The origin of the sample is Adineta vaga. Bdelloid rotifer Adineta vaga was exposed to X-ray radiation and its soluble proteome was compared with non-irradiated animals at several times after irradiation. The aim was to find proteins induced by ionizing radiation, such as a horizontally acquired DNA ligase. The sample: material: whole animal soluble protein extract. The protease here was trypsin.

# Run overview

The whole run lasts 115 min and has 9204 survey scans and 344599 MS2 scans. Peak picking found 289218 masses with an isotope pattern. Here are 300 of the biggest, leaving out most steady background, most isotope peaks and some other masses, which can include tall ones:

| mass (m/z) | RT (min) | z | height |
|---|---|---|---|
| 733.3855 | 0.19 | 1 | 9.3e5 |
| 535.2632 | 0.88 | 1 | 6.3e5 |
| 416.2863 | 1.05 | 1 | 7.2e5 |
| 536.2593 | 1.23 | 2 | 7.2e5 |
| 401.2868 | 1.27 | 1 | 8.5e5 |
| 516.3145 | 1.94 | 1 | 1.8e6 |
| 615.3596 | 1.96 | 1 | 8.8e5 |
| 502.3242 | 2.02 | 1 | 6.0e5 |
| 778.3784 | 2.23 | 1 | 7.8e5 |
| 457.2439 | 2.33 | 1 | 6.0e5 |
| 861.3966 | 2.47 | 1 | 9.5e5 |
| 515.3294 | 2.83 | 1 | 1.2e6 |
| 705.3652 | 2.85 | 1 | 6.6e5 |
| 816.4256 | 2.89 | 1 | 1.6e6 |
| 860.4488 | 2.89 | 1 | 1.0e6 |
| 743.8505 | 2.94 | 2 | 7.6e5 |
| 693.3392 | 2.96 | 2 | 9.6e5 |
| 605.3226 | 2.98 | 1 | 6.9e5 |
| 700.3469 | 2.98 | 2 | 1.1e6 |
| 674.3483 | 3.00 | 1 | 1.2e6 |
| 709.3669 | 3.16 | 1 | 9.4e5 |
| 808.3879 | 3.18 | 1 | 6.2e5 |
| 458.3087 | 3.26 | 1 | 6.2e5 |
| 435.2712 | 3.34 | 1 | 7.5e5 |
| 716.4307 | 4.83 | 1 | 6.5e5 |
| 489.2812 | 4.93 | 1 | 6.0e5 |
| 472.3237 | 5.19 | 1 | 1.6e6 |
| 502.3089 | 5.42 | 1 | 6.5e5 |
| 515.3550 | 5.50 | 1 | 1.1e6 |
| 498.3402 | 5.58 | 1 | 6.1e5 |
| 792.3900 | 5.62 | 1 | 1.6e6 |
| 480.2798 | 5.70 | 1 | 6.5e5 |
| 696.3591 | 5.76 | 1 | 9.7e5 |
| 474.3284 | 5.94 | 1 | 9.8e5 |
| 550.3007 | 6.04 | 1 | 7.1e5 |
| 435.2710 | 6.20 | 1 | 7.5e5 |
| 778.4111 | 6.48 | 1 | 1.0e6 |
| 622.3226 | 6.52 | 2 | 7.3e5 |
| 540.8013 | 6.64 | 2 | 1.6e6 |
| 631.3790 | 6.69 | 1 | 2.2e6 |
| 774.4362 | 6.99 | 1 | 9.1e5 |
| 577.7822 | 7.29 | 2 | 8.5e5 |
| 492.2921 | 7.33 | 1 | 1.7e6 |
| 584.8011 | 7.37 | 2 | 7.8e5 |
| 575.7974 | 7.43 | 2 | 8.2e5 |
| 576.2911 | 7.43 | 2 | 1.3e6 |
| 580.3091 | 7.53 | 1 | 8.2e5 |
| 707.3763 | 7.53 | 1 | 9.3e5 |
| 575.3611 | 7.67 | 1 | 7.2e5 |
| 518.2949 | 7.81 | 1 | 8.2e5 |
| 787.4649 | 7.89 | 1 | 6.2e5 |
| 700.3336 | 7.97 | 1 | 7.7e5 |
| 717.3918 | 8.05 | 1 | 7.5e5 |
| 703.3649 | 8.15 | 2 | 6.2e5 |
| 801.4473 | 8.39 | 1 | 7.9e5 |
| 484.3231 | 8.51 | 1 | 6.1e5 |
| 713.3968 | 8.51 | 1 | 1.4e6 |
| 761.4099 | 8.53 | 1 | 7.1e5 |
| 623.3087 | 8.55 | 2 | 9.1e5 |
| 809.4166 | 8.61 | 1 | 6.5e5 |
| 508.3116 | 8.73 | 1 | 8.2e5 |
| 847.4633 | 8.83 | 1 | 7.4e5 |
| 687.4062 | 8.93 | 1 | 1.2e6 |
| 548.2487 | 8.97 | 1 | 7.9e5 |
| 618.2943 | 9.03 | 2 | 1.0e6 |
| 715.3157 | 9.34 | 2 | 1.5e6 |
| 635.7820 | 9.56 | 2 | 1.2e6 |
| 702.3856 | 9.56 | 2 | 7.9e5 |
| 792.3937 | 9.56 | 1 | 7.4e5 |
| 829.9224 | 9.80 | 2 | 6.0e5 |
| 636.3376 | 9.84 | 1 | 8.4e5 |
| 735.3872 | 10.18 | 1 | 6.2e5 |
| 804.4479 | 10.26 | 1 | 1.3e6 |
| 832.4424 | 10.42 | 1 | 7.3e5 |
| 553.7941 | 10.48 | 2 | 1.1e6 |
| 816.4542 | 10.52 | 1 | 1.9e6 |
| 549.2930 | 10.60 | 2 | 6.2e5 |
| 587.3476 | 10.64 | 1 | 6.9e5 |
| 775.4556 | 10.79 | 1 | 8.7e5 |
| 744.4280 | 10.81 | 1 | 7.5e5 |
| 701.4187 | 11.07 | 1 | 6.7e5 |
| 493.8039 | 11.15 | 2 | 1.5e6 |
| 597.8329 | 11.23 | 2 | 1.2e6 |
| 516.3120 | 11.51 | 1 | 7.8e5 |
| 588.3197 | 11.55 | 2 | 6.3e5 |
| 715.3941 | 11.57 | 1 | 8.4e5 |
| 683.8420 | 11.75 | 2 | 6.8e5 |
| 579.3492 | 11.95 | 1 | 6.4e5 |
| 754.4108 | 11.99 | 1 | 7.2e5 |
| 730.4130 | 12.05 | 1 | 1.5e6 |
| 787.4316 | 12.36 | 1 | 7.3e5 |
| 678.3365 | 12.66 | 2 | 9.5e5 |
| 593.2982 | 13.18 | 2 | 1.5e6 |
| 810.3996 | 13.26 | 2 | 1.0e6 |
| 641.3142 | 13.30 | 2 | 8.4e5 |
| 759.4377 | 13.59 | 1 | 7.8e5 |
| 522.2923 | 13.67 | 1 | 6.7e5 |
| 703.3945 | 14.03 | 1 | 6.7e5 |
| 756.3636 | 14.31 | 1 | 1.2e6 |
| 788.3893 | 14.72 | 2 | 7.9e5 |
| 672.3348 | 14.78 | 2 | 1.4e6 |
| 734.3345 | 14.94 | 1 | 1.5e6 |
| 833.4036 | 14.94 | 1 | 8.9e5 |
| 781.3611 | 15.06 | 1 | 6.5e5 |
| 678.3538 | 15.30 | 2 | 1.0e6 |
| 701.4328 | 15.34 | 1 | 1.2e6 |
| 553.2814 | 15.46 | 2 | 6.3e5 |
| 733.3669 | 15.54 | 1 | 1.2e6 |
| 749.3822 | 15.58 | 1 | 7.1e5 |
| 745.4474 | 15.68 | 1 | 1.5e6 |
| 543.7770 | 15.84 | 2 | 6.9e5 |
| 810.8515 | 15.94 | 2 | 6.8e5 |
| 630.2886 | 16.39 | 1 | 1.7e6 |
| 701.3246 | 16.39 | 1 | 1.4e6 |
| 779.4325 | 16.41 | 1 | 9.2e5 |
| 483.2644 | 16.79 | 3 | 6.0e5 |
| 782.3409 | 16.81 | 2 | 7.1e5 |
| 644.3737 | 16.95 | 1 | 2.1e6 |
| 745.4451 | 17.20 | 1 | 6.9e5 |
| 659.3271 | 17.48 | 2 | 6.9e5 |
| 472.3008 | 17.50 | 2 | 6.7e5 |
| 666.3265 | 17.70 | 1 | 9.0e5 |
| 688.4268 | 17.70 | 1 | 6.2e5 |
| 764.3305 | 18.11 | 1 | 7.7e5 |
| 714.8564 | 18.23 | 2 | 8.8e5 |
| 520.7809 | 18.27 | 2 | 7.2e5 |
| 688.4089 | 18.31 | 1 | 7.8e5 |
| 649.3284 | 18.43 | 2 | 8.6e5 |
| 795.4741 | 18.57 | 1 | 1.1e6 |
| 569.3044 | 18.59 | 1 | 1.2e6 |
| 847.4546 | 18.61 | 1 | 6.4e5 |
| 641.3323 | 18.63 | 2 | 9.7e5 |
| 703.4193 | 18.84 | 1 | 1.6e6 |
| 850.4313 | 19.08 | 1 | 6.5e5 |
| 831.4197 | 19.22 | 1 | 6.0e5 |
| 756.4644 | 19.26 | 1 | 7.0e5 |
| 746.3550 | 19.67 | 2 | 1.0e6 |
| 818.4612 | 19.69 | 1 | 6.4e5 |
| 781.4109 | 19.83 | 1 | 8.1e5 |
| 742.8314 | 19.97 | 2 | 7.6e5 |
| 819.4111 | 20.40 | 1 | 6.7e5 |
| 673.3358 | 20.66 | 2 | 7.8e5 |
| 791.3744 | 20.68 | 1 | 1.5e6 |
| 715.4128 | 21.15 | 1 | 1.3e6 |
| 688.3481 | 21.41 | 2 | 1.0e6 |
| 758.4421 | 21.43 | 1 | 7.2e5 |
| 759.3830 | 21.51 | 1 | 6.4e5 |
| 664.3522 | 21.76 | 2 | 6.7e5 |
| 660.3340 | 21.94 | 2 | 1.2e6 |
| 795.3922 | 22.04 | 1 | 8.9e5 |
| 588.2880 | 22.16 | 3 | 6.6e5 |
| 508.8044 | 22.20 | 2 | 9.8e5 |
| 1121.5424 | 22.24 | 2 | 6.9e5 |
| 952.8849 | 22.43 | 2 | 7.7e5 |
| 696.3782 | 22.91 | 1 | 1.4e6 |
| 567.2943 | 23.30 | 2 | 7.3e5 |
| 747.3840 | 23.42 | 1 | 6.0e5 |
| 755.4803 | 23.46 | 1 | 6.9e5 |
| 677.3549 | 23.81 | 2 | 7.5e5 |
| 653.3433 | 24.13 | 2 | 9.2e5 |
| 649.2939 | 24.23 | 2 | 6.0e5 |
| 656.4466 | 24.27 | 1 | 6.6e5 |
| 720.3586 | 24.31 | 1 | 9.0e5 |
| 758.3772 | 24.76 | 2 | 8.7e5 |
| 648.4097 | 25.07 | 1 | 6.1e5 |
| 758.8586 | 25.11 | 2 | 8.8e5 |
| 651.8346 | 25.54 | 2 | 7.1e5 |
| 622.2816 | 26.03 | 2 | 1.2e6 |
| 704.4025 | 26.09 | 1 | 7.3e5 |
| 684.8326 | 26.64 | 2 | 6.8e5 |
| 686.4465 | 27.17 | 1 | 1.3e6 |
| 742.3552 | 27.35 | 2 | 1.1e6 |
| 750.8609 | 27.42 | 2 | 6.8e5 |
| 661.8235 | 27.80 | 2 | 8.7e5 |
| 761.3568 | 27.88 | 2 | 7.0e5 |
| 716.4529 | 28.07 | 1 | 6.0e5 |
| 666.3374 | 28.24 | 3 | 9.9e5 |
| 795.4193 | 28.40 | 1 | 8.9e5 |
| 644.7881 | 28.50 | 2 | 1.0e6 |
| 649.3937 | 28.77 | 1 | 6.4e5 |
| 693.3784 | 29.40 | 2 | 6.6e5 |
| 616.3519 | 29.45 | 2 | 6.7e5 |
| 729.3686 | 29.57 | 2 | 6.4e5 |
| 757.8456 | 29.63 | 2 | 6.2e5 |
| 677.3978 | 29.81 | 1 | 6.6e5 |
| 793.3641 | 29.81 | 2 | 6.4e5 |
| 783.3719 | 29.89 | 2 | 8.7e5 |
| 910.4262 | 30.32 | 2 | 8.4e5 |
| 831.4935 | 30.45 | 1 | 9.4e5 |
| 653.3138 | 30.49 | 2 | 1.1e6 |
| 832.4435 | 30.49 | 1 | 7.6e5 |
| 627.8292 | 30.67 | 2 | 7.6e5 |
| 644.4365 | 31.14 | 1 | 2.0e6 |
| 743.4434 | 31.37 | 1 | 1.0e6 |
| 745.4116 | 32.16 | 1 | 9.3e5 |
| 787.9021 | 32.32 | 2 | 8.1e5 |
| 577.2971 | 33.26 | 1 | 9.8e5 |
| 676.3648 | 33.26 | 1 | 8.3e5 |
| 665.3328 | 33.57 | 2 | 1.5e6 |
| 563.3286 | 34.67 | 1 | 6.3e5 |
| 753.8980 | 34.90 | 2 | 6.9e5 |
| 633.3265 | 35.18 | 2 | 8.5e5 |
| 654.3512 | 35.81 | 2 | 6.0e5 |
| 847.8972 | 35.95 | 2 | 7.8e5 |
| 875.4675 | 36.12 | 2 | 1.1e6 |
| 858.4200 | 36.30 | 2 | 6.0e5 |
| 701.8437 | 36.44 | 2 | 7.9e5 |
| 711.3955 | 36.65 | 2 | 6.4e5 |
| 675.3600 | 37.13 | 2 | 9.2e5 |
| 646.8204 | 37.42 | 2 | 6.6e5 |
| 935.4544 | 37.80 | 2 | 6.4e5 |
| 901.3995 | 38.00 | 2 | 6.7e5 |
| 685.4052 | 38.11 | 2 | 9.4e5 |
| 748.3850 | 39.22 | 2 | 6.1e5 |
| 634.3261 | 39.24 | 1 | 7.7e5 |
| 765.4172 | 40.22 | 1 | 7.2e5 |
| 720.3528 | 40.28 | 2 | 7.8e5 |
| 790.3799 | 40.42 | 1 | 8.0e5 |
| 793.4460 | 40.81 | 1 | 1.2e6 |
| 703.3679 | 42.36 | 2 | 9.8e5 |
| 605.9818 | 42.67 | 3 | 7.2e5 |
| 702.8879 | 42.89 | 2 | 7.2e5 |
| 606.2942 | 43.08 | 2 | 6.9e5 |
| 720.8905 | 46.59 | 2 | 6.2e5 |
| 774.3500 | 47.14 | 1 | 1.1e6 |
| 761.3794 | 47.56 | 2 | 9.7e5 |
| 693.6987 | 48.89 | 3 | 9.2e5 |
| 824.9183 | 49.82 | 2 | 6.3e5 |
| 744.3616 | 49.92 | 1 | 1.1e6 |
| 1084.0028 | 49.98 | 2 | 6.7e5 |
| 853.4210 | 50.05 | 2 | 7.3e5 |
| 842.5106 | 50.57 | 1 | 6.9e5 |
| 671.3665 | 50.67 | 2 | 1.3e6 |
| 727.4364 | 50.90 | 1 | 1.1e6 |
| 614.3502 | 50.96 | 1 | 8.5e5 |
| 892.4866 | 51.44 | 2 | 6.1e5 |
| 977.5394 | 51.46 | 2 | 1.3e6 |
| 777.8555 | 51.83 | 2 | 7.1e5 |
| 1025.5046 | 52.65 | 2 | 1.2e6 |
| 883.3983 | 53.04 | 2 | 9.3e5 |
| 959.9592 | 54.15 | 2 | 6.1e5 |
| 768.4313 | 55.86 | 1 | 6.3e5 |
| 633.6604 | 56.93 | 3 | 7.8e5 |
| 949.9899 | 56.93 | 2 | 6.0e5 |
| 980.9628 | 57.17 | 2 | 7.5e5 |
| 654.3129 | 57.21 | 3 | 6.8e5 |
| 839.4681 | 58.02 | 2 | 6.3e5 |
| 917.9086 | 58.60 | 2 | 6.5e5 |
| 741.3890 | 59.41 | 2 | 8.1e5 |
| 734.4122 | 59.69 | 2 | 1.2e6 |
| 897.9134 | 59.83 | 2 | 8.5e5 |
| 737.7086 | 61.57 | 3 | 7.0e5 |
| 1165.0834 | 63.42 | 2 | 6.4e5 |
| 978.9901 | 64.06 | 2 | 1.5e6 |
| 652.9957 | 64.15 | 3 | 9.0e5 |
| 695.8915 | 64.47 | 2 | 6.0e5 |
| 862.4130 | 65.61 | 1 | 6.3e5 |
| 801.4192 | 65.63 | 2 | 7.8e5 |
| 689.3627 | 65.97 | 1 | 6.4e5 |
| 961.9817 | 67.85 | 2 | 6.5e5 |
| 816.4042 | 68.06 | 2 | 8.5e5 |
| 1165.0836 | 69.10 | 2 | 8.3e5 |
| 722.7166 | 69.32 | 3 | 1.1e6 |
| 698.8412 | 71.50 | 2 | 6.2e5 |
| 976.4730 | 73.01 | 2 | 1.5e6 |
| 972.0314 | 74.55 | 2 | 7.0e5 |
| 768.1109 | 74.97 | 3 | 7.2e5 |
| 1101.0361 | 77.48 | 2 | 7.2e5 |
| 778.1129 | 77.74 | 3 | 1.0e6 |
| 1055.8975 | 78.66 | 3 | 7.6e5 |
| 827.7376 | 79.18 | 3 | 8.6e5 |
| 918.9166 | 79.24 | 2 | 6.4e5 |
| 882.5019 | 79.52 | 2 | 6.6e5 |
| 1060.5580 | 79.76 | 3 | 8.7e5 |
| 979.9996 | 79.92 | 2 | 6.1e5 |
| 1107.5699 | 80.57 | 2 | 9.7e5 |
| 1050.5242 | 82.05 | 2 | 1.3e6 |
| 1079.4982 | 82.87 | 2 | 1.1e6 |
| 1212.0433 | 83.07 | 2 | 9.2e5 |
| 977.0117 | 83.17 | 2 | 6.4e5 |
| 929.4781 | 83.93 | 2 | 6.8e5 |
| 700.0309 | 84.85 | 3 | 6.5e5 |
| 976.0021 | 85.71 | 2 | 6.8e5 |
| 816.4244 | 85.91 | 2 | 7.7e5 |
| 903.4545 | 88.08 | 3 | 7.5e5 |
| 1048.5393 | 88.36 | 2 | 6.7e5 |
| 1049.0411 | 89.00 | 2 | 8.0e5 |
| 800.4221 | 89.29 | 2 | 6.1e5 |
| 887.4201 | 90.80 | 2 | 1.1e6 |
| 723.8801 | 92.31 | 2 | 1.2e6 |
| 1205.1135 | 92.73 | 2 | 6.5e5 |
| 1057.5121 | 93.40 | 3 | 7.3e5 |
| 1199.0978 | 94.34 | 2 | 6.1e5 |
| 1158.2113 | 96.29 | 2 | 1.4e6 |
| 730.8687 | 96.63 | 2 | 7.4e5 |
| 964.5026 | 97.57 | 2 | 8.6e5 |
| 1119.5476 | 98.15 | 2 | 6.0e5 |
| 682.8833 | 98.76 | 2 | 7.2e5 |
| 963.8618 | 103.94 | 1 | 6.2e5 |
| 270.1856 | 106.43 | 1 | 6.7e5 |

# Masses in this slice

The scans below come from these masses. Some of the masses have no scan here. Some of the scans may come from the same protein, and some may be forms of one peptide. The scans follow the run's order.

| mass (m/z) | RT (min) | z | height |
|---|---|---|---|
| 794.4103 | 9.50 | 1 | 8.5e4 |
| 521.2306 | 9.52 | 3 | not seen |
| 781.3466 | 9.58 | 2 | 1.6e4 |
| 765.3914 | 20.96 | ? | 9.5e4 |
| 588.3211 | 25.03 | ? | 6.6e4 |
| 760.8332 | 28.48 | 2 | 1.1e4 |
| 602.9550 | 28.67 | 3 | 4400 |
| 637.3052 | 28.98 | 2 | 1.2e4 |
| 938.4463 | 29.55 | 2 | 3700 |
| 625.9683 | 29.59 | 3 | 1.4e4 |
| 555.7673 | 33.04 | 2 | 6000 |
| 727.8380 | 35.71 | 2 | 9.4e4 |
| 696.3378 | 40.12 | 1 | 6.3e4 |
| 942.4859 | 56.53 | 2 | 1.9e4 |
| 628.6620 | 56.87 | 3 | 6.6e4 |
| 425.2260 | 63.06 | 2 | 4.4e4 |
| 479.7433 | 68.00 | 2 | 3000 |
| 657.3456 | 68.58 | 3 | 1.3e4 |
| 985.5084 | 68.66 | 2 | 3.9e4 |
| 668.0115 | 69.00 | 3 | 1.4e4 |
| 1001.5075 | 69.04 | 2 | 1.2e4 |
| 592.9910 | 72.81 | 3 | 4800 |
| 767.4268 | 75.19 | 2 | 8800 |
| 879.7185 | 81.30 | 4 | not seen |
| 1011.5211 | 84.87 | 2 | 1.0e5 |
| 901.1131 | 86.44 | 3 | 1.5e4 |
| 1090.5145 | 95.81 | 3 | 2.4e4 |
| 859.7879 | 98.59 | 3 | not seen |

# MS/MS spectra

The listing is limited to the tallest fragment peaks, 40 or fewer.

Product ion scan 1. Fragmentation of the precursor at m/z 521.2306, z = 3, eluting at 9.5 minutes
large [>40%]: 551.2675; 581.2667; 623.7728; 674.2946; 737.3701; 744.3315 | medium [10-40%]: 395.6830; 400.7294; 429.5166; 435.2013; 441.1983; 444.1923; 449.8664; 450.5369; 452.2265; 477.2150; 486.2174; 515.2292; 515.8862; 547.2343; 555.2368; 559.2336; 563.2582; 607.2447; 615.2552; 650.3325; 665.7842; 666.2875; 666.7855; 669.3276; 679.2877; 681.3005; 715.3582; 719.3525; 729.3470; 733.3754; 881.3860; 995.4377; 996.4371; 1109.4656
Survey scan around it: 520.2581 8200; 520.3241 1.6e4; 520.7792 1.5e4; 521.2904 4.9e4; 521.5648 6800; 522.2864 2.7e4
Peak labels:
452.2265 y(3) +NYR
581.2667 y(4) +E
744.3315 y(5) +Y
881.3860 y(6) +H
441.1983 y(6)^2
995.4377 y(7) +N
1109.4656 y(8) +N
555.2368 y(8)^2
623.7728 y(9)^2 +H
674.2946 y(10)^2 +T
449.8664 y(10)^3
681.3005 b(6)
563.2582 y(4)-H2O
615.2552 y(9)-NH3^2
665.7842 y(10)-NH3^2
435.2013 b(4)-H2O
515.2292 parent-H2O^3
666.2875 y(10)-NH3^2 iso1
666.7855 y(10)-NH3^2 iso2
Best candidate: DVTHNNHYENYR
Confidence: firm
From: Septin-type G domain-containing protein (XAT740_LOCUS27821, A0A815CAJ5, Adineta ricciae)

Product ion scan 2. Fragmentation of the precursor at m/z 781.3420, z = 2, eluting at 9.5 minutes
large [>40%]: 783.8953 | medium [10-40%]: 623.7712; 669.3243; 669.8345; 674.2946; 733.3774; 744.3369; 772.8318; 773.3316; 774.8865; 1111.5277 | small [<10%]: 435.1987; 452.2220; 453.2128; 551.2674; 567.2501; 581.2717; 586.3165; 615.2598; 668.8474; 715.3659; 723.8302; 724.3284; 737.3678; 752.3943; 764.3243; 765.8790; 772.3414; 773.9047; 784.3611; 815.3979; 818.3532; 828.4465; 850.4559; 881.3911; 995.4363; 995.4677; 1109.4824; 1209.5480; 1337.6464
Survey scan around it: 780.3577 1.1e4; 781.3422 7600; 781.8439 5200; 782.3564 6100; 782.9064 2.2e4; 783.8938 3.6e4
Same neutral mass as scan 1, at another charge and at about the same time. Shared peaks include scan 1's y(3), y(4), y(5), y(6), y(7), y(8), y(9)^2 and y(10)^2.
Peak labels:
452.2220 y(3) +NYR
581.2717 y(4) +E
744.3369 y(5) +Y
881.3911 y(6) +H
995.4363 y(7) +N
1109.4824 y(8) +N
623.7712 y(9)^2 +H
674.2946 y(10)^2 +T
723.8302 y(11)^2 +V
453.2128 b(4)
567.2501 b(5) +N
818.3532 b(7) +NH
615.2598 y(9)-NH3^2
435.1987 b(4)-H2O
772.3414 parent-H2O^2
772.8318 parent-NH3^2
773.3316 parent-NH3^2 iso1
Best candidate: DVTHNNHYENYR
Confidence: firm
From: Septin-type G domain-containing protein (XAT740_LOCUS27821, A0A815CAJ5, Adineta ricciae)

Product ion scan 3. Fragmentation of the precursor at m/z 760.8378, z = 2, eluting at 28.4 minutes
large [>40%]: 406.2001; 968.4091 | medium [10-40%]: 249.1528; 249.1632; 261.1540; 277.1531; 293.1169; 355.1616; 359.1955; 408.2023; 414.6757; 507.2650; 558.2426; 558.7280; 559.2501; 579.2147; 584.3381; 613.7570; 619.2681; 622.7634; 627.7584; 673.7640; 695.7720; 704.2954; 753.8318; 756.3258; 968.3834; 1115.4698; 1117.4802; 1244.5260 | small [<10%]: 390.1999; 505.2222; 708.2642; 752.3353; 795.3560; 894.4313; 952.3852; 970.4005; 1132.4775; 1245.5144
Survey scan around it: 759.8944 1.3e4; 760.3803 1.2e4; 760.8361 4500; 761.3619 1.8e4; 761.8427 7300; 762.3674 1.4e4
Peak labels:
261.1540 y(2) +NK
390.1999 y(3) +E
505.2222 y(4) +D
619.2681 y(5) +N
756.3258 y(6) +H
968.4091 y(8) +PD
1115.4698 y(9) +F
558.2426 y(9)^2
1244.5260 y(10) +E
622.7634 y(10)^2
704.2954 y(11)^2 +Y
277.1531 b(2) +LY
406.2001 b(3) +E
613.7570 y(10)-H2O^2
695.7720 y(11)-NH3^2
249.1632 a(2)
752.3353 parent-NH3^2
579.2147 internal PDHND
708.2642 internal PDHNDE
Best candidate: LYEFPDHNDENK
Confidence: firm
From: Septin-type G domain-containing protein (XAT740_LOCUS27821, A0A815CAJ5, Adineta ricciae)

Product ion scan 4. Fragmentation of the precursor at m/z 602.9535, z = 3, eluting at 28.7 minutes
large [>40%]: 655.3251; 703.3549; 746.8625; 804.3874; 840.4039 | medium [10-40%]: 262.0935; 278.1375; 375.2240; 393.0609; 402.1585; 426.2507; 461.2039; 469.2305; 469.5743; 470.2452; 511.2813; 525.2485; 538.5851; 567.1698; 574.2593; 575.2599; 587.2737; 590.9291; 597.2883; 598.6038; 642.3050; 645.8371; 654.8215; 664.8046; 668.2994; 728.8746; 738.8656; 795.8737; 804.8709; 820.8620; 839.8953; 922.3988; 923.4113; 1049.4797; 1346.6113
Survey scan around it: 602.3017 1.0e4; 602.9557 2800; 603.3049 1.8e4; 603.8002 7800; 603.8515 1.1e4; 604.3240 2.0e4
Peak labels: none made
Best candidate: unknown

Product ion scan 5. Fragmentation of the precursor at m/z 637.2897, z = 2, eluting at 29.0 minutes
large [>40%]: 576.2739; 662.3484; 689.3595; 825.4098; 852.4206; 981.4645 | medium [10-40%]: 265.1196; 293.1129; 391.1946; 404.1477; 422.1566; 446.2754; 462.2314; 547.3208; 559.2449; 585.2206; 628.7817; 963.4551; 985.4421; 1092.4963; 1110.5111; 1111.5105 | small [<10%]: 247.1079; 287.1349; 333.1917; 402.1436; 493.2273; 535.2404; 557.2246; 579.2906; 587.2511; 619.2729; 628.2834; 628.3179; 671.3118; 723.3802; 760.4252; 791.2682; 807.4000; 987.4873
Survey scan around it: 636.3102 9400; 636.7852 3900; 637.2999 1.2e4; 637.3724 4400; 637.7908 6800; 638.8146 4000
Peak labels:
391.1946 y(3) +ESR
462.2314 y(4) +A
576.2739 y(5) +N
689.3595 y(6) +L
852.4206 y(7) +Y
981.4645 y(8) +E
1110.5111 y(9) +E
293.1129 b(2) +YE
422.1566 b(3) +E
585.2206 b(4) +Y
559.2449 y(5)-NH3
963.4551 y(8)-H2O
1092.4963 y(9)-H2O
404.1477 b(3)-H2O
265.1196 a(2)
557.2246 a(4)
628.2834 parent-H2O^2
628.7817 parent-NH3^2
535.2404 internal EEYL
1111.5105 y(9) iso1
Best candidate: YEEYLNAESR
Confidence: firm
From: Septin-type G domain-containing protein (XAT740_LOCUS27821, A0A815CAJ5, Adineta ricciae)

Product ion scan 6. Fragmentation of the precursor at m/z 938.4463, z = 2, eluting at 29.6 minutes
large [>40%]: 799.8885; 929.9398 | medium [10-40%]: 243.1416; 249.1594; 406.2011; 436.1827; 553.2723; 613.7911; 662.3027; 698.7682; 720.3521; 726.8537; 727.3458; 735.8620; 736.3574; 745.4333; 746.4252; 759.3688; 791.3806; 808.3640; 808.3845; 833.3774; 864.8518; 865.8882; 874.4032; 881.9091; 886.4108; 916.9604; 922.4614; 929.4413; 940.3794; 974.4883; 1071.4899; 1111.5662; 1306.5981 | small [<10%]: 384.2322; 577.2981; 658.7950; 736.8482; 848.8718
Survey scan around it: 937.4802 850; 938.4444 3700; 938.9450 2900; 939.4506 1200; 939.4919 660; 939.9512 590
Against scan 3, this peptide measures about 355.22 Da heavier. Recurring here: scan 3's b(3). Shifted by that mass, divided by the ion's charge: that scan's y(3) to 745.4333 (y(6) here), y(5) to 974.4883 (y(8) here), y(6) to 1111.5662 (y(9) here), y(9)^2 to 735.8620 (y(12)^2 here), y(11)^2 to 881.9091 (y(14)^2 here).
Peak labels:
745.4333 y(6)
974.4883 y(8) +ND
1111.5662 y(9) +H
613.7911 y(10)^2 +D
735.8620 y(12)^2 +FP
881.9091 y(14)^2 +YE
406.2011 b(3) +LYE
553.2723 b(4) +F
808.3640 b(13)^2
1306.5981 y(11)-NH3
726.8537 y(12)-H2O^2
727.3458 y(12)-NH3^2
791.3806 y(13)-H2O^2
249.1594 a(2)
929.4413 parent-H2O^2
929.9398 parent-NH3^2
Best candidate: LYEFPDHNDENKLNK
Confidence: firm
From: Septin-type G domain-containing protein (XAT740_LOCUS27821, A0A815CAJ5, Adineta ricciae)

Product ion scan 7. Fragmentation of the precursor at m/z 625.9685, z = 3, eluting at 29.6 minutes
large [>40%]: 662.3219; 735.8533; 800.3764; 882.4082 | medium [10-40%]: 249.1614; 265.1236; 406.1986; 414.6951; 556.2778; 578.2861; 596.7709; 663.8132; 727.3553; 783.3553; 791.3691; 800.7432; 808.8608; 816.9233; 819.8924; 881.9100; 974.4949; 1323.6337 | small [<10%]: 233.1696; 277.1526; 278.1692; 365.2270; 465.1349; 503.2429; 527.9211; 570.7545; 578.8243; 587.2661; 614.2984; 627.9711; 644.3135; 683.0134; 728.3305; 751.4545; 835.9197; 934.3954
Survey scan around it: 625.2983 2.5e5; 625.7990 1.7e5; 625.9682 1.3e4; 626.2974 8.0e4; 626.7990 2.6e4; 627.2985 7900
Same neutral mass as scan 6, in a different charge state and at about the same time. Shared peaks include scan 6's b(3), y(8), y(12)^2 and y(14)^2.
Peak labels:
974.4949 y(8)
556.2778 y(9)^2 +H
1323.6337 y(11) +PD
662.3219 y(11)^2
735.8533 y(12)^2 +F
800.3764 y(13)^2 +E
881.9100 y(14)^2 +Y
277.1526 b(2) +LY
406.1986 b(3) +E
791.3691 y(13)-H2O^2
249.1614 a(2)
882.4082 y(14)^2 iso1
Best candidate: LYEFPDHNDENKLNK
Confidence: good
From: Septin-type G domain-containing protein (XAT740_LOCUS27821, A0A815CAJ5, Adineta ricciae)

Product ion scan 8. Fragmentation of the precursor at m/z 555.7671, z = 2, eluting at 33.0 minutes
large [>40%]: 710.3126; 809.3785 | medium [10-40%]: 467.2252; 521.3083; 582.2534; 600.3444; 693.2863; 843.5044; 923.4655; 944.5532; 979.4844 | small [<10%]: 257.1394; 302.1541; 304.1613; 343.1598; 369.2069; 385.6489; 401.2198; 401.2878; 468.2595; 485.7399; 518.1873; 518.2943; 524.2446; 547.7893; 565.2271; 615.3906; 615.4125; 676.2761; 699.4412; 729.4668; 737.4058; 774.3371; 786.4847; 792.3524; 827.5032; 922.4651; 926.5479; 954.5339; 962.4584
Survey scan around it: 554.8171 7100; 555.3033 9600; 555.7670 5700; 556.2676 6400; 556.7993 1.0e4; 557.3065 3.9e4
Peak labels:
304.1613 y(2) +ER
467.2252 y(3) +Y
582.2534 y(4) +D
710.3126 y(5) +Q
809.3785 y(6) +V
922.4651 y(7) +I
979.4844 y(8) +G
302.1541 b(3) +MGI
401.2198 b(4) +V
565.2271 y(4)-NH3
693.2863 y(5)-NH3
792.3524 y(6)-NH3
962.4584 y(8)-NH3
343.1598 internal VQD
Best candidate: MGIVQDYER
Confidence: firm
From: Ubiquitin-like modifier-activating enzyme 5 (EDS130_LOCUS8693, A0A813Y5D6, Adineta ricciae)

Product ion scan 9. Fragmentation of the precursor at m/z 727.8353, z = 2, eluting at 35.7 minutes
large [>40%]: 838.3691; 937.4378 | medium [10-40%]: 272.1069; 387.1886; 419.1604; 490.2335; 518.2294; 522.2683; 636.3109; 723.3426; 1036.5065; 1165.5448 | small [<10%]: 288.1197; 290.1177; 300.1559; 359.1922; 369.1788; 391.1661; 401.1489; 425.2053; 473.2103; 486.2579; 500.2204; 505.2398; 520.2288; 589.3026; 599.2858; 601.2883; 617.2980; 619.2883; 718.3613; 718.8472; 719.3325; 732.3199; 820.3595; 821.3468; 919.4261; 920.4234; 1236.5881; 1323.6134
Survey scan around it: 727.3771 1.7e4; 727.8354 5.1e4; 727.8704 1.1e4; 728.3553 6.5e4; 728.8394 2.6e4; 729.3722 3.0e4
Peak labels:
522.2683 y(4)
636.3109 y(5) +N
723.3426 y(6) +S
838.3691 y(7) +D
937.4378 y(8) +V
1036.5065 y(9) +V
1165.5448 y(10) +E
1236.5881 y(11) +A
1323.6134 y(12) +S
290.1177 b(3) +MSA
419.1604 b(4) +E
518.2294 b(5) +V
617.2980 b(6) +V
732.3199 b(7) +D
505.2398 y(4)-NH3
619.2883 y(5)-NH3
820.3595 y(7)-H2O
821.3468 y(7)-NH3
919.4261 y(8)-H2O
272.1069 b(3)-H2O
401.1489 b(4)-H2O
500.2204 b(5)-H2O
599.2858 b(6)-H2O
391.1661 a(4)
490.2335 a(5)
589.3026 a(6)
288.1197 internal SAE
300.1559 internal AEV
387.1886 internal SAEV
Best candidate: MSAEVVDSNPYSR
Confidence: firm
From: Ubiquitin-like modifier-activating enzyme 5 (EDS130_LOCUS8693, A0A813Y5D6, Adineta ricciae)

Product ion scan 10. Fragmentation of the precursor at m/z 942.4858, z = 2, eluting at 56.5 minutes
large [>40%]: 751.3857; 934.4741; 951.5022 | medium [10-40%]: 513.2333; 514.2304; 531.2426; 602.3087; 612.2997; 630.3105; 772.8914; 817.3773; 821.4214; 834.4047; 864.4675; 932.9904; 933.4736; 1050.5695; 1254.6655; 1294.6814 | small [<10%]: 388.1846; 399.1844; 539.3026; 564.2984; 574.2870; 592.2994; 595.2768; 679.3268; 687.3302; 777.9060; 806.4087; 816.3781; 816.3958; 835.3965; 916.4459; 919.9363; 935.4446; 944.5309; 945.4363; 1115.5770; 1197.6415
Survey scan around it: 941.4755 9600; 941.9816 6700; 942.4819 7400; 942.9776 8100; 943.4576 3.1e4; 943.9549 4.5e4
Peak labels:
539.3026 y(4)
751.3857 y(6) +PD
864.4675 y(7) +L
951.5022 y(8) +S
1050.5695 y(9) +V
1197.6415 y(10) +F
1254.6655 y(11) +G
777.9060 y(14)^2 +SNV
821.4214 y(15)^2 +S
531.2426 b(5)
630.3105 b(6) +V
687.3302 b(7) +G
834.4047 b(8) +F
933.4736 b(9) +V
934.4741 y(8)-NH3
399.1844 b(4)-H2O
513.2333 b(5)-H2O
612.2997 b(6)-H2O
816.3958 b(8)-H2O
817.3773 b(8)-NH3
916.4459 b(9)-NH3
1115.5770 b(11)-H2O
806.4087 a(8)
388.1846 internal SSNV
Best candidate: EISSNVGFVSLPDQVHR
Confidence: firm
From: Septin-type G domain-containing protein (XAT740_LOCUS27821, A0A815CAJ5, Adineta ricciae)

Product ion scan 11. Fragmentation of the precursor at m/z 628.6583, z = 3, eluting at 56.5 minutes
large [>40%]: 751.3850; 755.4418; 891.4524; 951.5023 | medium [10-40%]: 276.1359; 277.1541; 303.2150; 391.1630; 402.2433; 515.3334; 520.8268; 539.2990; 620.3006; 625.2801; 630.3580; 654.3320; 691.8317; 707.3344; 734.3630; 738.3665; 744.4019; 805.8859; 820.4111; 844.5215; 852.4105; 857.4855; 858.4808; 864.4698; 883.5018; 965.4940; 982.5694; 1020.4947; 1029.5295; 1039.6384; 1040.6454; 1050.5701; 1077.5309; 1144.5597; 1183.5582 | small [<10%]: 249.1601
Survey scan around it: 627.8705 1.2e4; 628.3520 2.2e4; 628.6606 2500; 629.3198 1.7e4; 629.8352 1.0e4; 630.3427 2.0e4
The same neutral mass as scan 10, at another charge and at about the same time. Recurring here: that scan's y(6), y(7), y(8) and y(9).
Peak labels:
654.3320 y(5)
751.3850 y(6) +P
864.4698 y(7) +L
951.5023 y(8) +S
1050.5701 y(9) +V
1020.4947 b(10)
734.3630 y(6)-NH3
Best candidate: EISSNVGFVSLPDQVHR
Confidence: good
From: Septin-type G domain-containing protein (XAT740_LOCUS27821, A0A815CAJ5, Adineta ricciae)
Further peaks fit a co-eluting peptide: YQLNLFDESK, charge 2, m/z 628.81; its peaks: y(5) 625.2801, y(6) 738.3665, y(7) 852.4105, y(8) 965.4940

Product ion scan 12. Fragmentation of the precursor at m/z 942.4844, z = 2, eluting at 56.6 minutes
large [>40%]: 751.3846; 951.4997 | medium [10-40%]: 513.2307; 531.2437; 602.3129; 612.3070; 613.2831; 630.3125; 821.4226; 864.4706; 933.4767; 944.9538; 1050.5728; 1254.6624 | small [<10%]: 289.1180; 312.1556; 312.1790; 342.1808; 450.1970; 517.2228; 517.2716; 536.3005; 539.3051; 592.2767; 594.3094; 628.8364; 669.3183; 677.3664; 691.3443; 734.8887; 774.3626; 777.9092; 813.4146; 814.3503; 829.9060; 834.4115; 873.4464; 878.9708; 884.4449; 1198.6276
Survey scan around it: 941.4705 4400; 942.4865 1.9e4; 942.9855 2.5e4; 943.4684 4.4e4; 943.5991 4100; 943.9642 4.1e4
Same neutral mass as scan 11, in a different charge state and at about the same time. Shared peaks include that scan's y(6), y(7), y(8) and y(9).
Peak labels:
312.1790 y(2) +HR
539.3051 y(4) +QV
751.3846 y(6) +PD
864.4706 y(7) +L
951.4997 y(8) +S
1050.5728 y(9) +V
1254.6624 y(11) +GF
677.3664 y(12)^2 +V
777.9092 y(14)^2 +SN
821.4226 y(15)^2 +S
531.2437 b(5)
630.3125 b(6) +V
834.4115 b(8) +GF
933.4767 b(9) +V
517.2716 y(9)-NH3^2
312.1556 b(3)-H2O
513.2307 b(5)-H2O
612.3070 b(6)-H2O
613.2831 b(6)-NH3
669.3183 b(7)-H2O
602.3129 a(6)
Best candidate: EISSNVGFVSLPDQVHR
Confidence: firm
From: Septin-type G domain-containing protein (XAT740_LOCUS27821, A0A815CAJ5, Adineta ricciae)

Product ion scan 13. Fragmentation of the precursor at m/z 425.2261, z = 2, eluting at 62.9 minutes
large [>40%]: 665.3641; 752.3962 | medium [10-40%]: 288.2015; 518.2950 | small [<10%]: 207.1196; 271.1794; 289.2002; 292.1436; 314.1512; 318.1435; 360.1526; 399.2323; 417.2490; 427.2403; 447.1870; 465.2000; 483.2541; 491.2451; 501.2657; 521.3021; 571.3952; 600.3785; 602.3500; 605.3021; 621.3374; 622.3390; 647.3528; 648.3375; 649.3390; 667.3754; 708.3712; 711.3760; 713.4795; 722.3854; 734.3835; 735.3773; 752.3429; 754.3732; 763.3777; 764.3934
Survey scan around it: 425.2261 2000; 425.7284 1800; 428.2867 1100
Peak labels: none made
Best candidate: unknown

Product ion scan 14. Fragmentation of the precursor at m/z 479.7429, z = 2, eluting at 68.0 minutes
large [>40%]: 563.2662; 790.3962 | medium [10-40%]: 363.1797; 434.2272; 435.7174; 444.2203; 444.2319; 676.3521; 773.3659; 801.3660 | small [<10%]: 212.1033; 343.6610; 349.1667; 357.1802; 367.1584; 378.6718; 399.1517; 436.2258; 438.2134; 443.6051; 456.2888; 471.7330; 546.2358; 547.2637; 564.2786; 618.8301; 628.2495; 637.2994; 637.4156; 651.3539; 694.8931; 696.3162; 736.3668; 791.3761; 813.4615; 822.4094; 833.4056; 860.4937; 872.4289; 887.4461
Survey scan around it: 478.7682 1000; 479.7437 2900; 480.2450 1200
Peak labels: none made
Best candidate: unassigned

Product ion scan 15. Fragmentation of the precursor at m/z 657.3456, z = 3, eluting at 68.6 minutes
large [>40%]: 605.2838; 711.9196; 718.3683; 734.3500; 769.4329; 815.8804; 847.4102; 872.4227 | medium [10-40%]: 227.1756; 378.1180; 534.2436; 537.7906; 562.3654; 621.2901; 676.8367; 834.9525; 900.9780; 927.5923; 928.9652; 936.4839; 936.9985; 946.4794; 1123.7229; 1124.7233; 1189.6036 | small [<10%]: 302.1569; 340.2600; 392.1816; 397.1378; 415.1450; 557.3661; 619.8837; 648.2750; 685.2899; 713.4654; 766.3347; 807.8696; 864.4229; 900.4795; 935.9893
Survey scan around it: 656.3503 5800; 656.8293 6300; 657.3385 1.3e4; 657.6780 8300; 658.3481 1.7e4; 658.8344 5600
Peak labels:
534.2436 y(4)
605.2838 y(5) +A
718.3683 y(6) +L
847.4102 y(7) +E
946.4794 y(8) +V
537.7906 y(9)^2 +K
1189.6036 y(10) +D
676.8367 y(11)^2 +Y
734.3500 y(12)^2 +D
815.8804 y(13)^2 +Y
872.4227 y(14)^2 +L
928.9652 y(15)^2 +L
227.1756 b(2) +LL
340.2600 b(3) +L
392.1816 internal LYD
Best candidate: LLLYDYDKVELANMNR
Confidence: firm
From: Ubiquitin-like modifier-activating enzyme 5 (EDS130_LOCUS8693, A0A813Y5D6, Adineta ricciae)

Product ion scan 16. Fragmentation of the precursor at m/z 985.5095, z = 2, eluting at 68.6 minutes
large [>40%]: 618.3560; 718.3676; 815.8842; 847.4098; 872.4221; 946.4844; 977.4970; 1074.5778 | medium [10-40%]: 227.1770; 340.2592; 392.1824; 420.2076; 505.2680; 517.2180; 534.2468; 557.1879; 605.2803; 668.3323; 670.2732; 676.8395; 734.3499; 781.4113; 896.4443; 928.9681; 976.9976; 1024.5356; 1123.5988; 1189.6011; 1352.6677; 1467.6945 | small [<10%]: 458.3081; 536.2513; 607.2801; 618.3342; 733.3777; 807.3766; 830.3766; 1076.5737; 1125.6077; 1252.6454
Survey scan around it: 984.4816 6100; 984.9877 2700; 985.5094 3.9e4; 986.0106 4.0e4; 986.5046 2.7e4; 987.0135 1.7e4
Same neutral mass as scan 15, in a different charge state and at about the same time. Recurring here: that scan's y(7), y(8), y(10), y(11)^2, y(12)^2, y(13)^2, y(14)^2 and y(15)^2.
Peak labels:
420.2076 y(3) +MNR
534.2468 y(4) +N
605.2803 y(5) +A
718.3676 y(6) +L
847.4098 y(7) +E
946.4844 y(8) +V
1074.5778 y(9) +K
1189.6011 y(10) +D
1352.6677 y(11) +Y
676.8395 y(11)^2
1467.6945 y(12) +D
734.3499 y(12)^2
815.8842 y(13)^2 +Y
872.4221 y(14)^2 +L
928.9681 y(15)^2 +L
227.1770 b(2) +LL
340.2592 b(3) +L
618.3560 b(5) +YD
781.4113 b(6) +Y
896.4443 b(7) +D
1024.5356 b(8) +K
1123.5988 b(9) +V
1252.6454 b(10) +E
517.2180 y(4)-NH3
830.3766 y(7)-NH3
668.3323 y(11)-NH3^2
807.3766 y(13)-NH3^2
976.9976 parent-NH3^2
392.1824 internal LYD
505.2680 internal LLYD
557.1879 internal YDYD
977.4970 parent-NH3^2 iso1
Best candidate: LLLYDYDKVELANMNR
Confidence: firm
From: Ubiquitin-like modifier-activating enzyme 5 (EDS130_LOCUS8693, A0A813Y5D6, Adineta ricciae)

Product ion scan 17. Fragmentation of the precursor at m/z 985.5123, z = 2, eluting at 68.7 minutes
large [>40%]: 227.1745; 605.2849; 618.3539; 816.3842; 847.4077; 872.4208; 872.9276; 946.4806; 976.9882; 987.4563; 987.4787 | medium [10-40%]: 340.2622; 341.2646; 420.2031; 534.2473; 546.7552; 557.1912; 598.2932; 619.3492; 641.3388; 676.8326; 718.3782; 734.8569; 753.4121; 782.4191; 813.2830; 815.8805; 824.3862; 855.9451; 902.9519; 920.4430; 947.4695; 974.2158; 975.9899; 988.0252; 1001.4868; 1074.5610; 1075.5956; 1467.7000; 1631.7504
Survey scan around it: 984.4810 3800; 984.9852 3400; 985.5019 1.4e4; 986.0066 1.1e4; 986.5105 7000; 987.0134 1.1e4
The same neutral mass as scan 15, at another charge and at about the same time. Shared peaks include that scan's y(4), y(5), y(6), y(7), y(8), y(11)^2, y(13)^2 and y(14)^2.
Peak labels:
420.2031 y(3) +MNR
534.2473 y(4) +N
605.2849 y(5) +A
718.3782 y(6) +L
847.4077 y(7) +E
946.4806 y(8) +V
1074.5610 y(9) +K
676.8326 y(11)^2 +YD
1467.7000 y(12) +D
815.8805 y(13)^2 +Y
872.4208 y(14)^2 +L
227.1745 b(2) +LL
340.2622 b(3) +L
618.3539 b(5) +YD
920.4430 y(15)-NH3^2
976.9882 parent-NH3^2
557.1912 internal YDYD
872.9276 y(14)^2 iso1
Best candidate: LLLYDYDKVELANMNR
Confidence: firm
From: Ubiquitin-like modifier-activating enzyme 5 (EDS130_LOCUS8693, A0A813Y5D6, Adineta ricciae)

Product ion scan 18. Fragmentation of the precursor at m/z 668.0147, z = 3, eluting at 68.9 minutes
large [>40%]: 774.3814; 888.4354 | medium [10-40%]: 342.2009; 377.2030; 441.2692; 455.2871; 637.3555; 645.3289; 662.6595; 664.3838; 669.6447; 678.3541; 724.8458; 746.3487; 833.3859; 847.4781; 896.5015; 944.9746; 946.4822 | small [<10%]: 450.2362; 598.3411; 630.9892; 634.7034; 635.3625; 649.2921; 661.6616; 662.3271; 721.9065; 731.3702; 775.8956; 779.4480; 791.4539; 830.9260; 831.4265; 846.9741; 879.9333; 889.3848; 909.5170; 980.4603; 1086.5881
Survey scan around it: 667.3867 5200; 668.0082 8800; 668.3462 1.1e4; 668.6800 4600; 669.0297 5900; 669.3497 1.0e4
Peak labels:
377.2030 y(3) +TEK
637.3555 y(5) +FL
724.8458 y(12)^2
774.3814 y(13)^2 +V
830.9260 y(14)^2 +I
888.4354 y(15)^2 +D
944.9746 y(16)^2 +I
342.2009 b(3) +IID
455.2871 b(4) +I
441.2692 internal IDIV
831.4265 y(14)^2 iso1
Best candidate: IIDIVC[Carbamidomethyl]GQDHTLFLTEK
Confidence: good
From: RCC1-like domain-containing protein (OKA104_LOCUS21458, A0A815QA98, Adineta steineri)

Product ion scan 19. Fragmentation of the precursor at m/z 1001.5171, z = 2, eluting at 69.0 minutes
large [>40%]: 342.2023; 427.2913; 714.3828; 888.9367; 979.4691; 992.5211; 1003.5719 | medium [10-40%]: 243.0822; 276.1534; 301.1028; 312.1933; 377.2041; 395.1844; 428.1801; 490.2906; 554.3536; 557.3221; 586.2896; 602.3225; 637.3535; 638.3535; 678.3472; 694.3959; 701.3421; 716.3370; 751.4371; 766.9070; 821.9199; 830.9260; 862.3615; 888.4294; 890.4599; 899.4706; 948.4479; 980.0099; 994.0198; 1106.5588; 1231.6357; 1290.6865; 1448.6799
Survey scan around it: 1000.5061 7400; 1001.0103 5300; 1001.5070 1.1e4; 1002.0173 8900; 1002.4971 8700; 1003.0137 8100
The same neutral mass as scan 18, at another charge and at about the same time. Shared peaks include that scan's b(3), y(3), y(5), y(14)^2 and y(15)^2.
Peak labels:
276.1534 y(2) +EK
377.2041 y(3) +T
490.2906 y(4) +L
637.3535 y(5) +F
1231.6357 y(10)
1448.6799 y(12) +C[Carbamidomethyl]G
830.9260 y(14)^2 +IV
888.4294 y(15)^2 +D
342.2023 b(3) +IID
554.3536 b(5) +IV
714.3828 b(6) +C[Carbamidomethyl]
899.4706 b(8) +GQ
716.3370 y(12)-NH3^2
821.9199 y(14)-H2O^2
992.5211 parent-H2O^2
888.9367 y(15)^2 iso1
Best candidate: IIDIVC[Carbamidomethyl]GQDHTLFLTEK
Confidence: firm
From: RCC1-like domain-containing protein (OKA104_LOCUS21458, A0A815QA98, Adineta steineri)

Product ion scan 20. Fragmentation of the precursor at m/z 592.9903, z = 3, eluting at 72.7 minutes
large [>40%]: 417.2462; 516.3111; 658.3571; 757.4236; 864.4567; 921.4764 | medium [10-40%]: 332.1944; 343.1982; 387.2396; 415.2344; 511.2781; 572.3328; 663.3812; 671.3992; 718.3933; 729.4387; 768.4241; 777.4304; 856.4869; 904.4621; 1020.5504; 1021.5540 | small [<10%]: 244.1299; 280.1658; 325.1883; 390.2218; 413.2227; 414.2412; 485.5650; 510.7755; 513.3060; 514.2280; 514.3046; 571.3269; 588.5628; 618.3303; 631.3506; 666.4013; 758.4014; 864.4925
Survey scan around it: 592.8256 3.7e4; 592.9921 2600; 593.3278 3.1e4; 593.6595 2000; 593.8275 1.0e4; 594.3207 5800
Peak labels:
417.2462 y(3) +LER
516.3111 y(4) +V
663.3812 y(5) +F
332.1944 y(5)^2
777.4304 y(6) +N
864.4567 y(7) +S
921.4764 y(8) +G
1020.5504 y(9) +V
510.7755 y(9)^2
244.1299 b(2) +DK
343.1982 b(3) +V
658.3571 b(6) +PFA
757.4236 b(7) +V
856.4869 b(8) +V
904.4621 y(8)-NH3
325.1883 b(3)-H2O
415.2344 internal VPFA
514.3046 internal PFAVV
571.3269 internal PFAVVG
1021.5540 y(9) iso1
Best candidate: DKVPFAVVGSNFVLER
Confidence: firm
From: a variant or close relative of Septin-type G domain-containing protein (XAT740_LOCUS27821, A0A815CAJ5, Adineta ricciae)

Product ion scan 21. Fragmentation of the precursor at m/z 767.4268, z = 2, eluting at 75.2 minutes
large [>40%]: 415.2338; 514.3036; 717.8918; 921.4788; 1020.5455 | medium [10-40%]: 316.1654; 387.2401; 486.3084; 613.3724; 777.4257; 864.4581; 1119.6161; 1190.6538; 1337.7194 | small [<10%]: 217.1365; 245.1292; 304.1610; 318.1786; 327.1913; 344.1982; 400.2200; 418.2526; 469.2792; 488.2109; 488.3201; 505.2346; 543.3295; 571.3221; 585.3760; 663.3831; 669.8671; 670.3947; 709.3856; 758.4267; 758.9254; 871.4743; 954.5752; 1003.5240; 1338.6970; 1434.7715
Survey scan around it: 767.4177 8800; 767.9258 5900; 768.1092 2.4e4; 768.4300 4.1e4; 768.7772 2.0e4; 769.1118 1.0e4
Compared with scan 20, the neutral mass is about 243.11 Da lighter. The peaks in common include that scan's y(5), y(6), y(7), y(8) and y(9). Moved by the same mass: that scan's b(7) to 514.3036 (b(5) here), b(8) to 613.3724 (b(6) here).
Peak labels:
304.1610 y(2) +ER
663.3831 y(5) +FVL
777.4257 y(6) +N
864.4581 y(7) +S
921.4788 y(8) +G
1020.5455 y(9) +V
1119.6161 y(10) +V
1190.6538 y(11) +A
1337.7194 y(12) +F
1434.7715 y(13) +P
717.8918 y(13)^2
344.1982 b(3) +VPF
415.2338 b(4) +A
514.3036 b(5) +V
613.3724 b(6) +V
670.3947 b(7) +G
871.4743 b(9) +SN
400.2200 y(3)-NH3
1003.5240 y(9)-NH3
709.3856 y(13)-NH3^2
387.2401 a(4)
486.3084 a(5)
585.3760 a(6)
758.4267 parent-H2O^2
245.1292 internal PF
316.1654 internal PFA
571.3221 internal PFAVVG
Best candidate: VPFAVVGSNFVLER
Confidence: firm
From: a variant or close relative of Septin-type G domain-containing protein (XAT740_LOCUS27821, A0A815CAJ5, Adineta ricciae)

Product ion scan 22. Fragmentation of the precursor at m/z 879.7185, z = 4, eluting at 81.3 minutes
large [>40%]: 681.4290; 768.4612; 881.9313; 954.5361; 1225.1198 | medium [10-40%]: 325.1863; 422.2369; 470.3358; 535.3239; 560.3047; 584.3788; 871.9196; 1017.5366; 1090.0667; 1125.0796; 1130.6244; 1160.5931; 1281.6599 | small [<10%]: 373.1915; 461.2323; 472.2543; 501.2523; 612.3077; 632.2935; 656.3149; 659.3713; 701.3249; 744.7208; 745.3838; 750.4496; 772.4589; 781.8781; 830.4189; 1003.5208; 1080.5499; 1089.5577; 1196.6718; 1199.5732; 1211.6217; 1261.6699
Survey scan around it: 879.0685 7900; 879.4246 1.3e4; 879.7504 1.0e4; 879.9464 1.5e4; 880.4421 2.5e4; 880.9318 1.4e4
Peak labels: none made
Best candidate: no confident match

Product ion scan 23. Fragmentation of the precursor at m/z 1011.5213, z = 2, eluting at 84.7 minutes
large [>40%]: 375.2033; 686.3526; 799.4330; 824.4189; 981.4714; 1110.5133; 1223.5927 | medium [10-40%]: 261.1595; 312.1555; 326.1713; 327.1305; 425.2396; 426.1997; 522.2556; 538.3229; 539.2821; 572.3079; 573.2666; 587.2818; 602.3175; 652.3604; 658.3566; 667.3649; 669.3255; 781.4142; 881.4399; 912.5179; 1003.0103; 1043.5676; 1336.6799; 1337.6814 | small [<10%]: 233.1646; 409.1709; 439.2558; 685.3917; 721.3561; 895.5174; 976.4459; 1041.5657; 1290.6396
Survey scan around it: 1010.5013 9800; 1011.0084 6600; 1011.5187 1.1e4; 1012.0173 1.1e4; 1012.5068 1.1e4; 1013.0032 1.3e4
Peak labels:
721.3561 y(6)
981.4714 y(8) +PY
1110.5133 y(9) +E
1223.5927 y(10) +I
1336.6799 y(11) +I
824.4189 y(14)^2 +PDV
881.4399 y(15)^2 +N
261.1595 b(2) +FI
375.2033 b(3) +N
587.2818 b(5) +PD
686.3526 b(6) +V
799.4330 b(7) +I
912.5179 b(8) +I
1041.5657 b(9) +E
669.3255 b(6)-NH3
233.1646 a(2)
658.3566 a(6)
1003.0103 parent-NH3^2
312.1555 internal PDV
327.1305 internal NPD
425.2396 internal PDVI
426.1997 internal NPDV
538.3229 internal PDVII
667.3649 internal PDVIIE
1337.6814 y(11) iso1
Best candidate: FINPDVIIEPYNMDITK
Confidence: firm
From: Ubiquitin-like modifier-activating enzyme 5 (EDS130_LOCUS8693, A0A813Y5D6, Adineta ricciae) (or a close relative)

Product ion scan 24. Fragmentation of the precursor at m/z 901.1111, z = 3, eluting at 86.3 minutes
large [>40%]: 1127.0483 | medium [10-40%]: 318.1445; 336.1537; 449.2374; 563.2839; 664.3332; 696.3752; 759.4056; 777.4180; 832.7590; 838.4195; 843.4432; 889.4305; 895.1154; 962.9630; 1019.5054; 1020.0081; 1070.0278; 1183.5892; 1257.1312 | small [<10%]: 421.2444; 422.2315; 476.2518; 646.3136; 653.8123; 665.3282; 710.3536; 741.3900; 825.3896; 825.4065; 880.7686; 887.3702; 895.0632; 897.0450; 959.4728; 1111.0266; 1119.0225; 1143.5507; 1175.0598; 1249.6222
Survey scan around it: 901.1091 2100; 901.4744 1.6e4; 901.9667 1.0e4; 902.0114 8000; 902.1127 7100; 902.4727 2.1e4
Peak labels:
696.3752 y(6)
843.4432 y(7) +F
422.2315 y(7)^2
1143.5507 y(10) +GQD
653.8123 y(11)^2 +Y
710.3536 y(12)^2 +L
825.4065 y(14)^2 +TE
889.4305 y(15)^2 +Q
962.9630 y(16)^2 +F
1019.5054 y(17)^2 +L
1070.0278 y(18)^2 +T
1127.0483 y(19)^2 +N
1183.5892 y(20)^2 +I
1257.1312 y(21)^2 +F
838.4195 y(21)^3
336.1537 b(3) +STF
449.2374 b(4) +I
563.2839 b(5) +N
664.3332 b(6) +T
777.4180 b(7) +L
1175.0598 y(20)-NH3^2
318.1445 b(3)-H2O
646.3136 b(6)-H2O
759.4056 b(7)-H2O
421.2444 a(4)
895.1154 parent-H2O^3
476.2518 internal TFIN
1020.0081 y(17)^2 iso1
Best candidate: STFINTLFQTELYGQDFPSTVHR
Confidence: firm
From: Septin-type G domain-containing protein (XAT740_LOCUS27821, A0A815CAJ5, Adineta ricciae)

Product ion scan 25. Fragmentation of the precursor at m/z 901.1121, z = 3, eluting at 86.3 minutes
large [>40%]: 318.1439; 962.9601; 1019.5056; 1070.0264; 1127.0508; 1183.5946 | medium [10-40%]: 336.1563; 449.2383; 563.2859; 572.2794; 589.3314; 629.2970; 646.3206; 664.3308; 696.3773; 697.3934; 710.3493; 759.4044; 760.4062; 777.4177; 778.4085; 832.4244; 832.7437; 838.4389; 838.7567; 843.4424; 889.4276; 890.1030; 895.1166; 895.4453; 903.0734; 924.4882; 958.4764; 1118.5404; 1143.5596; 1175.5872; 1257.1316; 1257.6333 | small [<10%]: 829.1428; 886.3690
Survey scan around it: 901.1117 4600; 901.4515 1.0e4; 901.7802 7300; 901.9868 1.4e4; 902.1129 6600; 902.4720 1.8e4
The same precursor as scan 24 and at about the same time. Recurring here: that scan's y(12)^2, y(15)^2, y(16)^2, y(17)^2, y(18)^2, y(19)^2, y(20)^2 and y(21)^2.
Peak labels:
696.3773 y(6)
843.4424 y(7) +F
958.4764 y(8) +D
1143.5596 y(10) +GQ
572.2794 y(10)^2
710.3493 y(12)^2 +LY
889.4276 y(15)^2 +QTE
962.9601 y(16)^2 +F
1019.5056 y(17)^2 +L
1070.0264 y(18)^2 +T
1127.0508 y(19)^2 +N
1183.5946 y(20)^2 +I
1257.1316 y(21)^2 +F
336.1563 b(3) +STF
449.2383 b(4) +I
563.2859 b(5) +N
664.3308 b(6) +T
777.4177 b(7) +L
924.4882 b(8) +F
1118.5404 y(19)-NH3^2
318.1439 b(3)-H2O
646.3206 b(6)-H2O
759.4044 b(7)-H2O
895.1166 parent-H2O^3
895.4453 parent-NH3^3
1257.6333 y(21)^2 iso1
Best candidate: STFINTLFQTELYGQDFPSTVHR
Confidence: firm
From: Septin-type G domain-containing protein (XAT740_LOCUS27821, A0A815CAJ5, Adineta ricciae)

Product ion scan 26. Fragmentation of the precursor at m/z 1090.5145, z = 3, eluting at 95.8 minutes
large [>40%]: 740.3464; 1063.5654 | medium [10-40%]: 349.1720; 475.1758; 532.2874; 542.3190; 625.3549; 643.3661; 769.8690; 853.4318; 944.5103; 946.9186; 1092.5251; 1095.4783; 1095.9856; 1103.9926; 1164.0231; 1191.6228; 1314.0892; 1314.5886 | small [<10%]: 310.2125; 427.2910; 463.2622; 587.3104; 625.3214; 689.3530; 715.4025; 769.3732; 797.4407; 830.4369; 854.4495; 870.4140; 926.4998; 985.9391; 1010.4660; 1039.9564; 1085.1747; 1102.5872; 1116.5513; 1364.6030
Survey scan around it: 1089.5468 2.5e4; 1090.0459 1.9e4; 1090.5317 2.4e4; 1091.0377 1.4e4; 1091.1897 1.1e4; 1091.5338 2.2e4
Peak labels:
349.1720 y(3) +DSK
625.3214 y(5) +YI
740.3464 y(6) +D
853.4318 y(7) +I
1063.5654 y(9) +PI
532.2874 y(9)^2
1191.6228 y(10) +Q
689.3530 y(11)^2 +W
769.3732 y(12)^2 +C[Carbamidomethyl]
1314.0892 y(23)^2
1364.6030 y(24)^2 +T
427.2910 b(4)
542.3190 b(5) +D
643.3661 b(6) +T
797.4407 b(8) +PG
944.5103 b(9) +F
1116.5513 b(11) +GD
587.3104 y(10)-H2O^2
310.2125 b(3)-H2O
625.3549 b(6)-H2O
926.4998 b(9)-H2O
475.1758 internal C[Carbamidomethyl]WQ
715.4025 internal PIIDYI
769.8690 y(12)^2 iso1
1314.5886 y(23)^2 iso1
Best candidate: LTIVDTPGFGDSVDNSNC[Carbamidomethyl]WQPIIDYIDSK
Confidence: firm
From: Septin-type G domain-containing protein (XAT740_LOCUS27821, A0A815CAJ5, Adineta ricciae)

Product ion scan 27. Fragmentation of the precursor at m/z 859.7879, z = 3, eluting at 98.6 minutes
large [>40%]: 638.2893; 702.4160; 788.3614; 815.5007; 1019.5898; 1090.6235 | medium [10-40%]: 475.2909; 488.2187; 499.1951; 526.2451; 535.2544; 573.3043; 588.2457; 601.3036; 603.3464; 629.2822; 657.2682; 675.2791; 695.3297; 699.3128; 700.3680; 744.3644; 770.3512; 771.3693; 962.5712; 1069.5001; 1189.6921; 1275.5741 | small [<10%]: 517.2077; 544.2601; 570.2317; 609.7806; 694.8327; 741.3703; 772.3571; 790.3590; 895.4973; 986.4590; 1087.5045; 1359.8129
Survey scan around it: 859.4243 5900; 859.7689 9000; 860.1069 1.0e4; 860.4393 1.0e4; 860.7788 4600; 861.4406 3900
Peak labels:
475.2909 y(4)
603.3464 y(5) +Q
702.4160 y(6) +V
815.5007 y(7) +L
962.5712 y(8) +F
1019.5898 y(9) +G
1090.6235 y(10) +A
1189.6921 y(11) +V
1359.8129 y(13) +GI
895.4973 y(17)^2
517.2077 b(5)
588.2457 b(6) +A
675.2791 b(7) +S
788.3614 b(8) +L
986.4590 b(10) +PT
1087.5045 b(11) +T
1275.5741 b(13) +MG
499.1951 b(5)-H2O
570.2317 b(6)-H2O
657.2682 b(7)-H2O
770.3512 b(8)-H2O
1069.5001 b(11)-H2O
488.2187 internal PTTMG
601.3036 internal PTTMGI
Best candidate: EGVC[Carbamidomethyl]AASLPTTMGIVAGFLVQNTLK
Confidence: firm
From: Ubiquitin-like modifier-activating enzyme 5 (EDS130_LOCUS8693, A0A813Y5D6, Adineta ricciae)

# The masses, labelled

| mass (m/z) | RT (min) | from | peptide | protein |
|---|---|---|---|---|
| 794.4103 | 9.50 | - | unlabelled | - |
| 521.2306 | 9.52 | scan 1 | DVTHNNHYENYR | Septin-type G domain-containing protein (A0A815CAJ5) |
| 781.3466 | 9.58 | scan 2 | DVTHNNHYENYR | Septin-type G domain-containing protein (A0A815CAJ5) |
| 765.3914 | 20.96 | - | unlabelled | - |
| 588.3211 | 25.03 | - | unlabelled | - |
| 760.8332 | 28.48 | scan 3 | LYEFPDHNDENK | Septin-type G domain-containing protein (A0A815CAJ5) |
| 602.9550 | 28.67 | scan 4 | unlabelled | - |
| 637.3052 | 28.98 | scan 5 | YEEYLNAESR | Septin-type G domain-containing protein (A0A815CAJ5) |
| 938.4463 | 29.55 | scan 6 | LYEFPDHNDENKLNK | Septin-type G domain-containing protein (A0A815CAJ5) |
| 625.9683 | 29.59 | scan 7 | LYEFPDHNDENKLNK | Septin-type G domain-containing protein (A0A815CAJ5) |
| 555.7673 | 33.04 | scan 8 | MGIVQDYER | Ubiquitin-like modifier-activating enzyme 5 (A0A813Y5D6) |
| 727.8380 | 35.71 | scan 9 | MSAEVVDSNPYSR | Ubiquitin-like modifier-activating enzyme 5 (A0A813Y5D6) |
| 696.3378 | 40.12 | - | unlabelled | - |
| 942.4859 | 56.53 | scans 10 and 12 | EISSNVGFVSLPDQVHR | Septin-type G domain-containing protein (A0A815CAJ5) |
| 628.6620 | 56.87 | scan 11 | EISSNVGFVSLPDQVHR | Septin-type G domain-containing protein (A0A815CAJ5) |
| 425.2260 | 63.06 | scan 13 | unlabelled | - |
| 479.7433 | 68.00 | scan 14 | unlabelled | - |
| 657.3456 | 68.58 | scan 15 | LLLYDYDKVELANMNR | Ubiquitin-like modifier-activating enzyme 5 (A0A813Y5D6) |
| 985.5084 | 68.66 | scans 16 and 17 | LLLYDYDKVELANMNR | Ubiquitin-like modifier-activating enzyme 5 (A0A813Y5D6) |
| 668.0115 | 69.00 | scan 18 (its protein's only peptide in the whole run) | IIDIVC[Carbamidomethyl]GQDHTLFLTEK | RCC1-like domain-containing protein (A0A815QA98) (rests on one peptide) |
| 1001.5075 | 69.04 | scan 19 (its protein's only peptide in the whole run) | IIDIVC[Carbamidomethyl]GQDHTLFLTEK | RCC1-like domain-containing protein (A0A815QA98) (rests on one peptide) |
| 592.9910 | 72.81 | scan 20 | DKVPFAVVGSNFVLER | a variant or close relative of Septin-type G domain-containing protein (A0A815CAJ5) |
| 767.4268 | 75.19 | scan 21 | VPFAVVGSNFVLER | a variant or close relative of Septin-type G domain-containing protein (A0A815CAJ5) |
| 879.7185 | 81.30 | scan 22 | unlabelled | - |
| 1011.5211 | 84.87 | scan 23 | FINPDVIIEPYNMDITK | Ubiquitin-like modifier-activating enzyme 5 (A0A813Y5D6) (or a close relative) |
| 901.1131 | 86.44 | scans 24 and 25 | STFINTLFQTELYGQDFPSTVHR | Septin-type G domain-containing protein (A0A815CAJ5) |
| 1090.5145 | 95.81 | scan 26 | LTIVDTPGFGDSVDNSNC[Carbamidomethyl]WQPIIDYIDSK | Septin-type G domain-containing protein (A0A815CAJ5) |
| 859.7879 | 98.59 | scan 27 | EGVC[Carbamidomethyl]AASLPTTMGIVAGFLVQNTLK | Ubiquitin-like modifier-activating enzyme 5 (A0A813Y5D6) |

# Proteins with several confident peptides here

- Scans 1, 2, 3, 5, 6, 7, 10, 11, 12, 20, 21, 24, 25 and 26: 9 peptides of Septin-type G domain-containing protein (XAT740_LOCUS27821, A0A815CAJ5, Adineta ricciae) or of its close relatives.
- Scans 8, 9, 15, 16, 17, 23 and 27: 5 peptides of Ubiquitin-like modifier-activating enzyme 5 (EDS130_LOCUS8693, A0A813Y5D6, Adineta ricciae). These scans cover residues 10-22, 29-37, 67-82, 104-120 and 214-238 of its 388 residues. 1 of the peptides could also come from a close relative.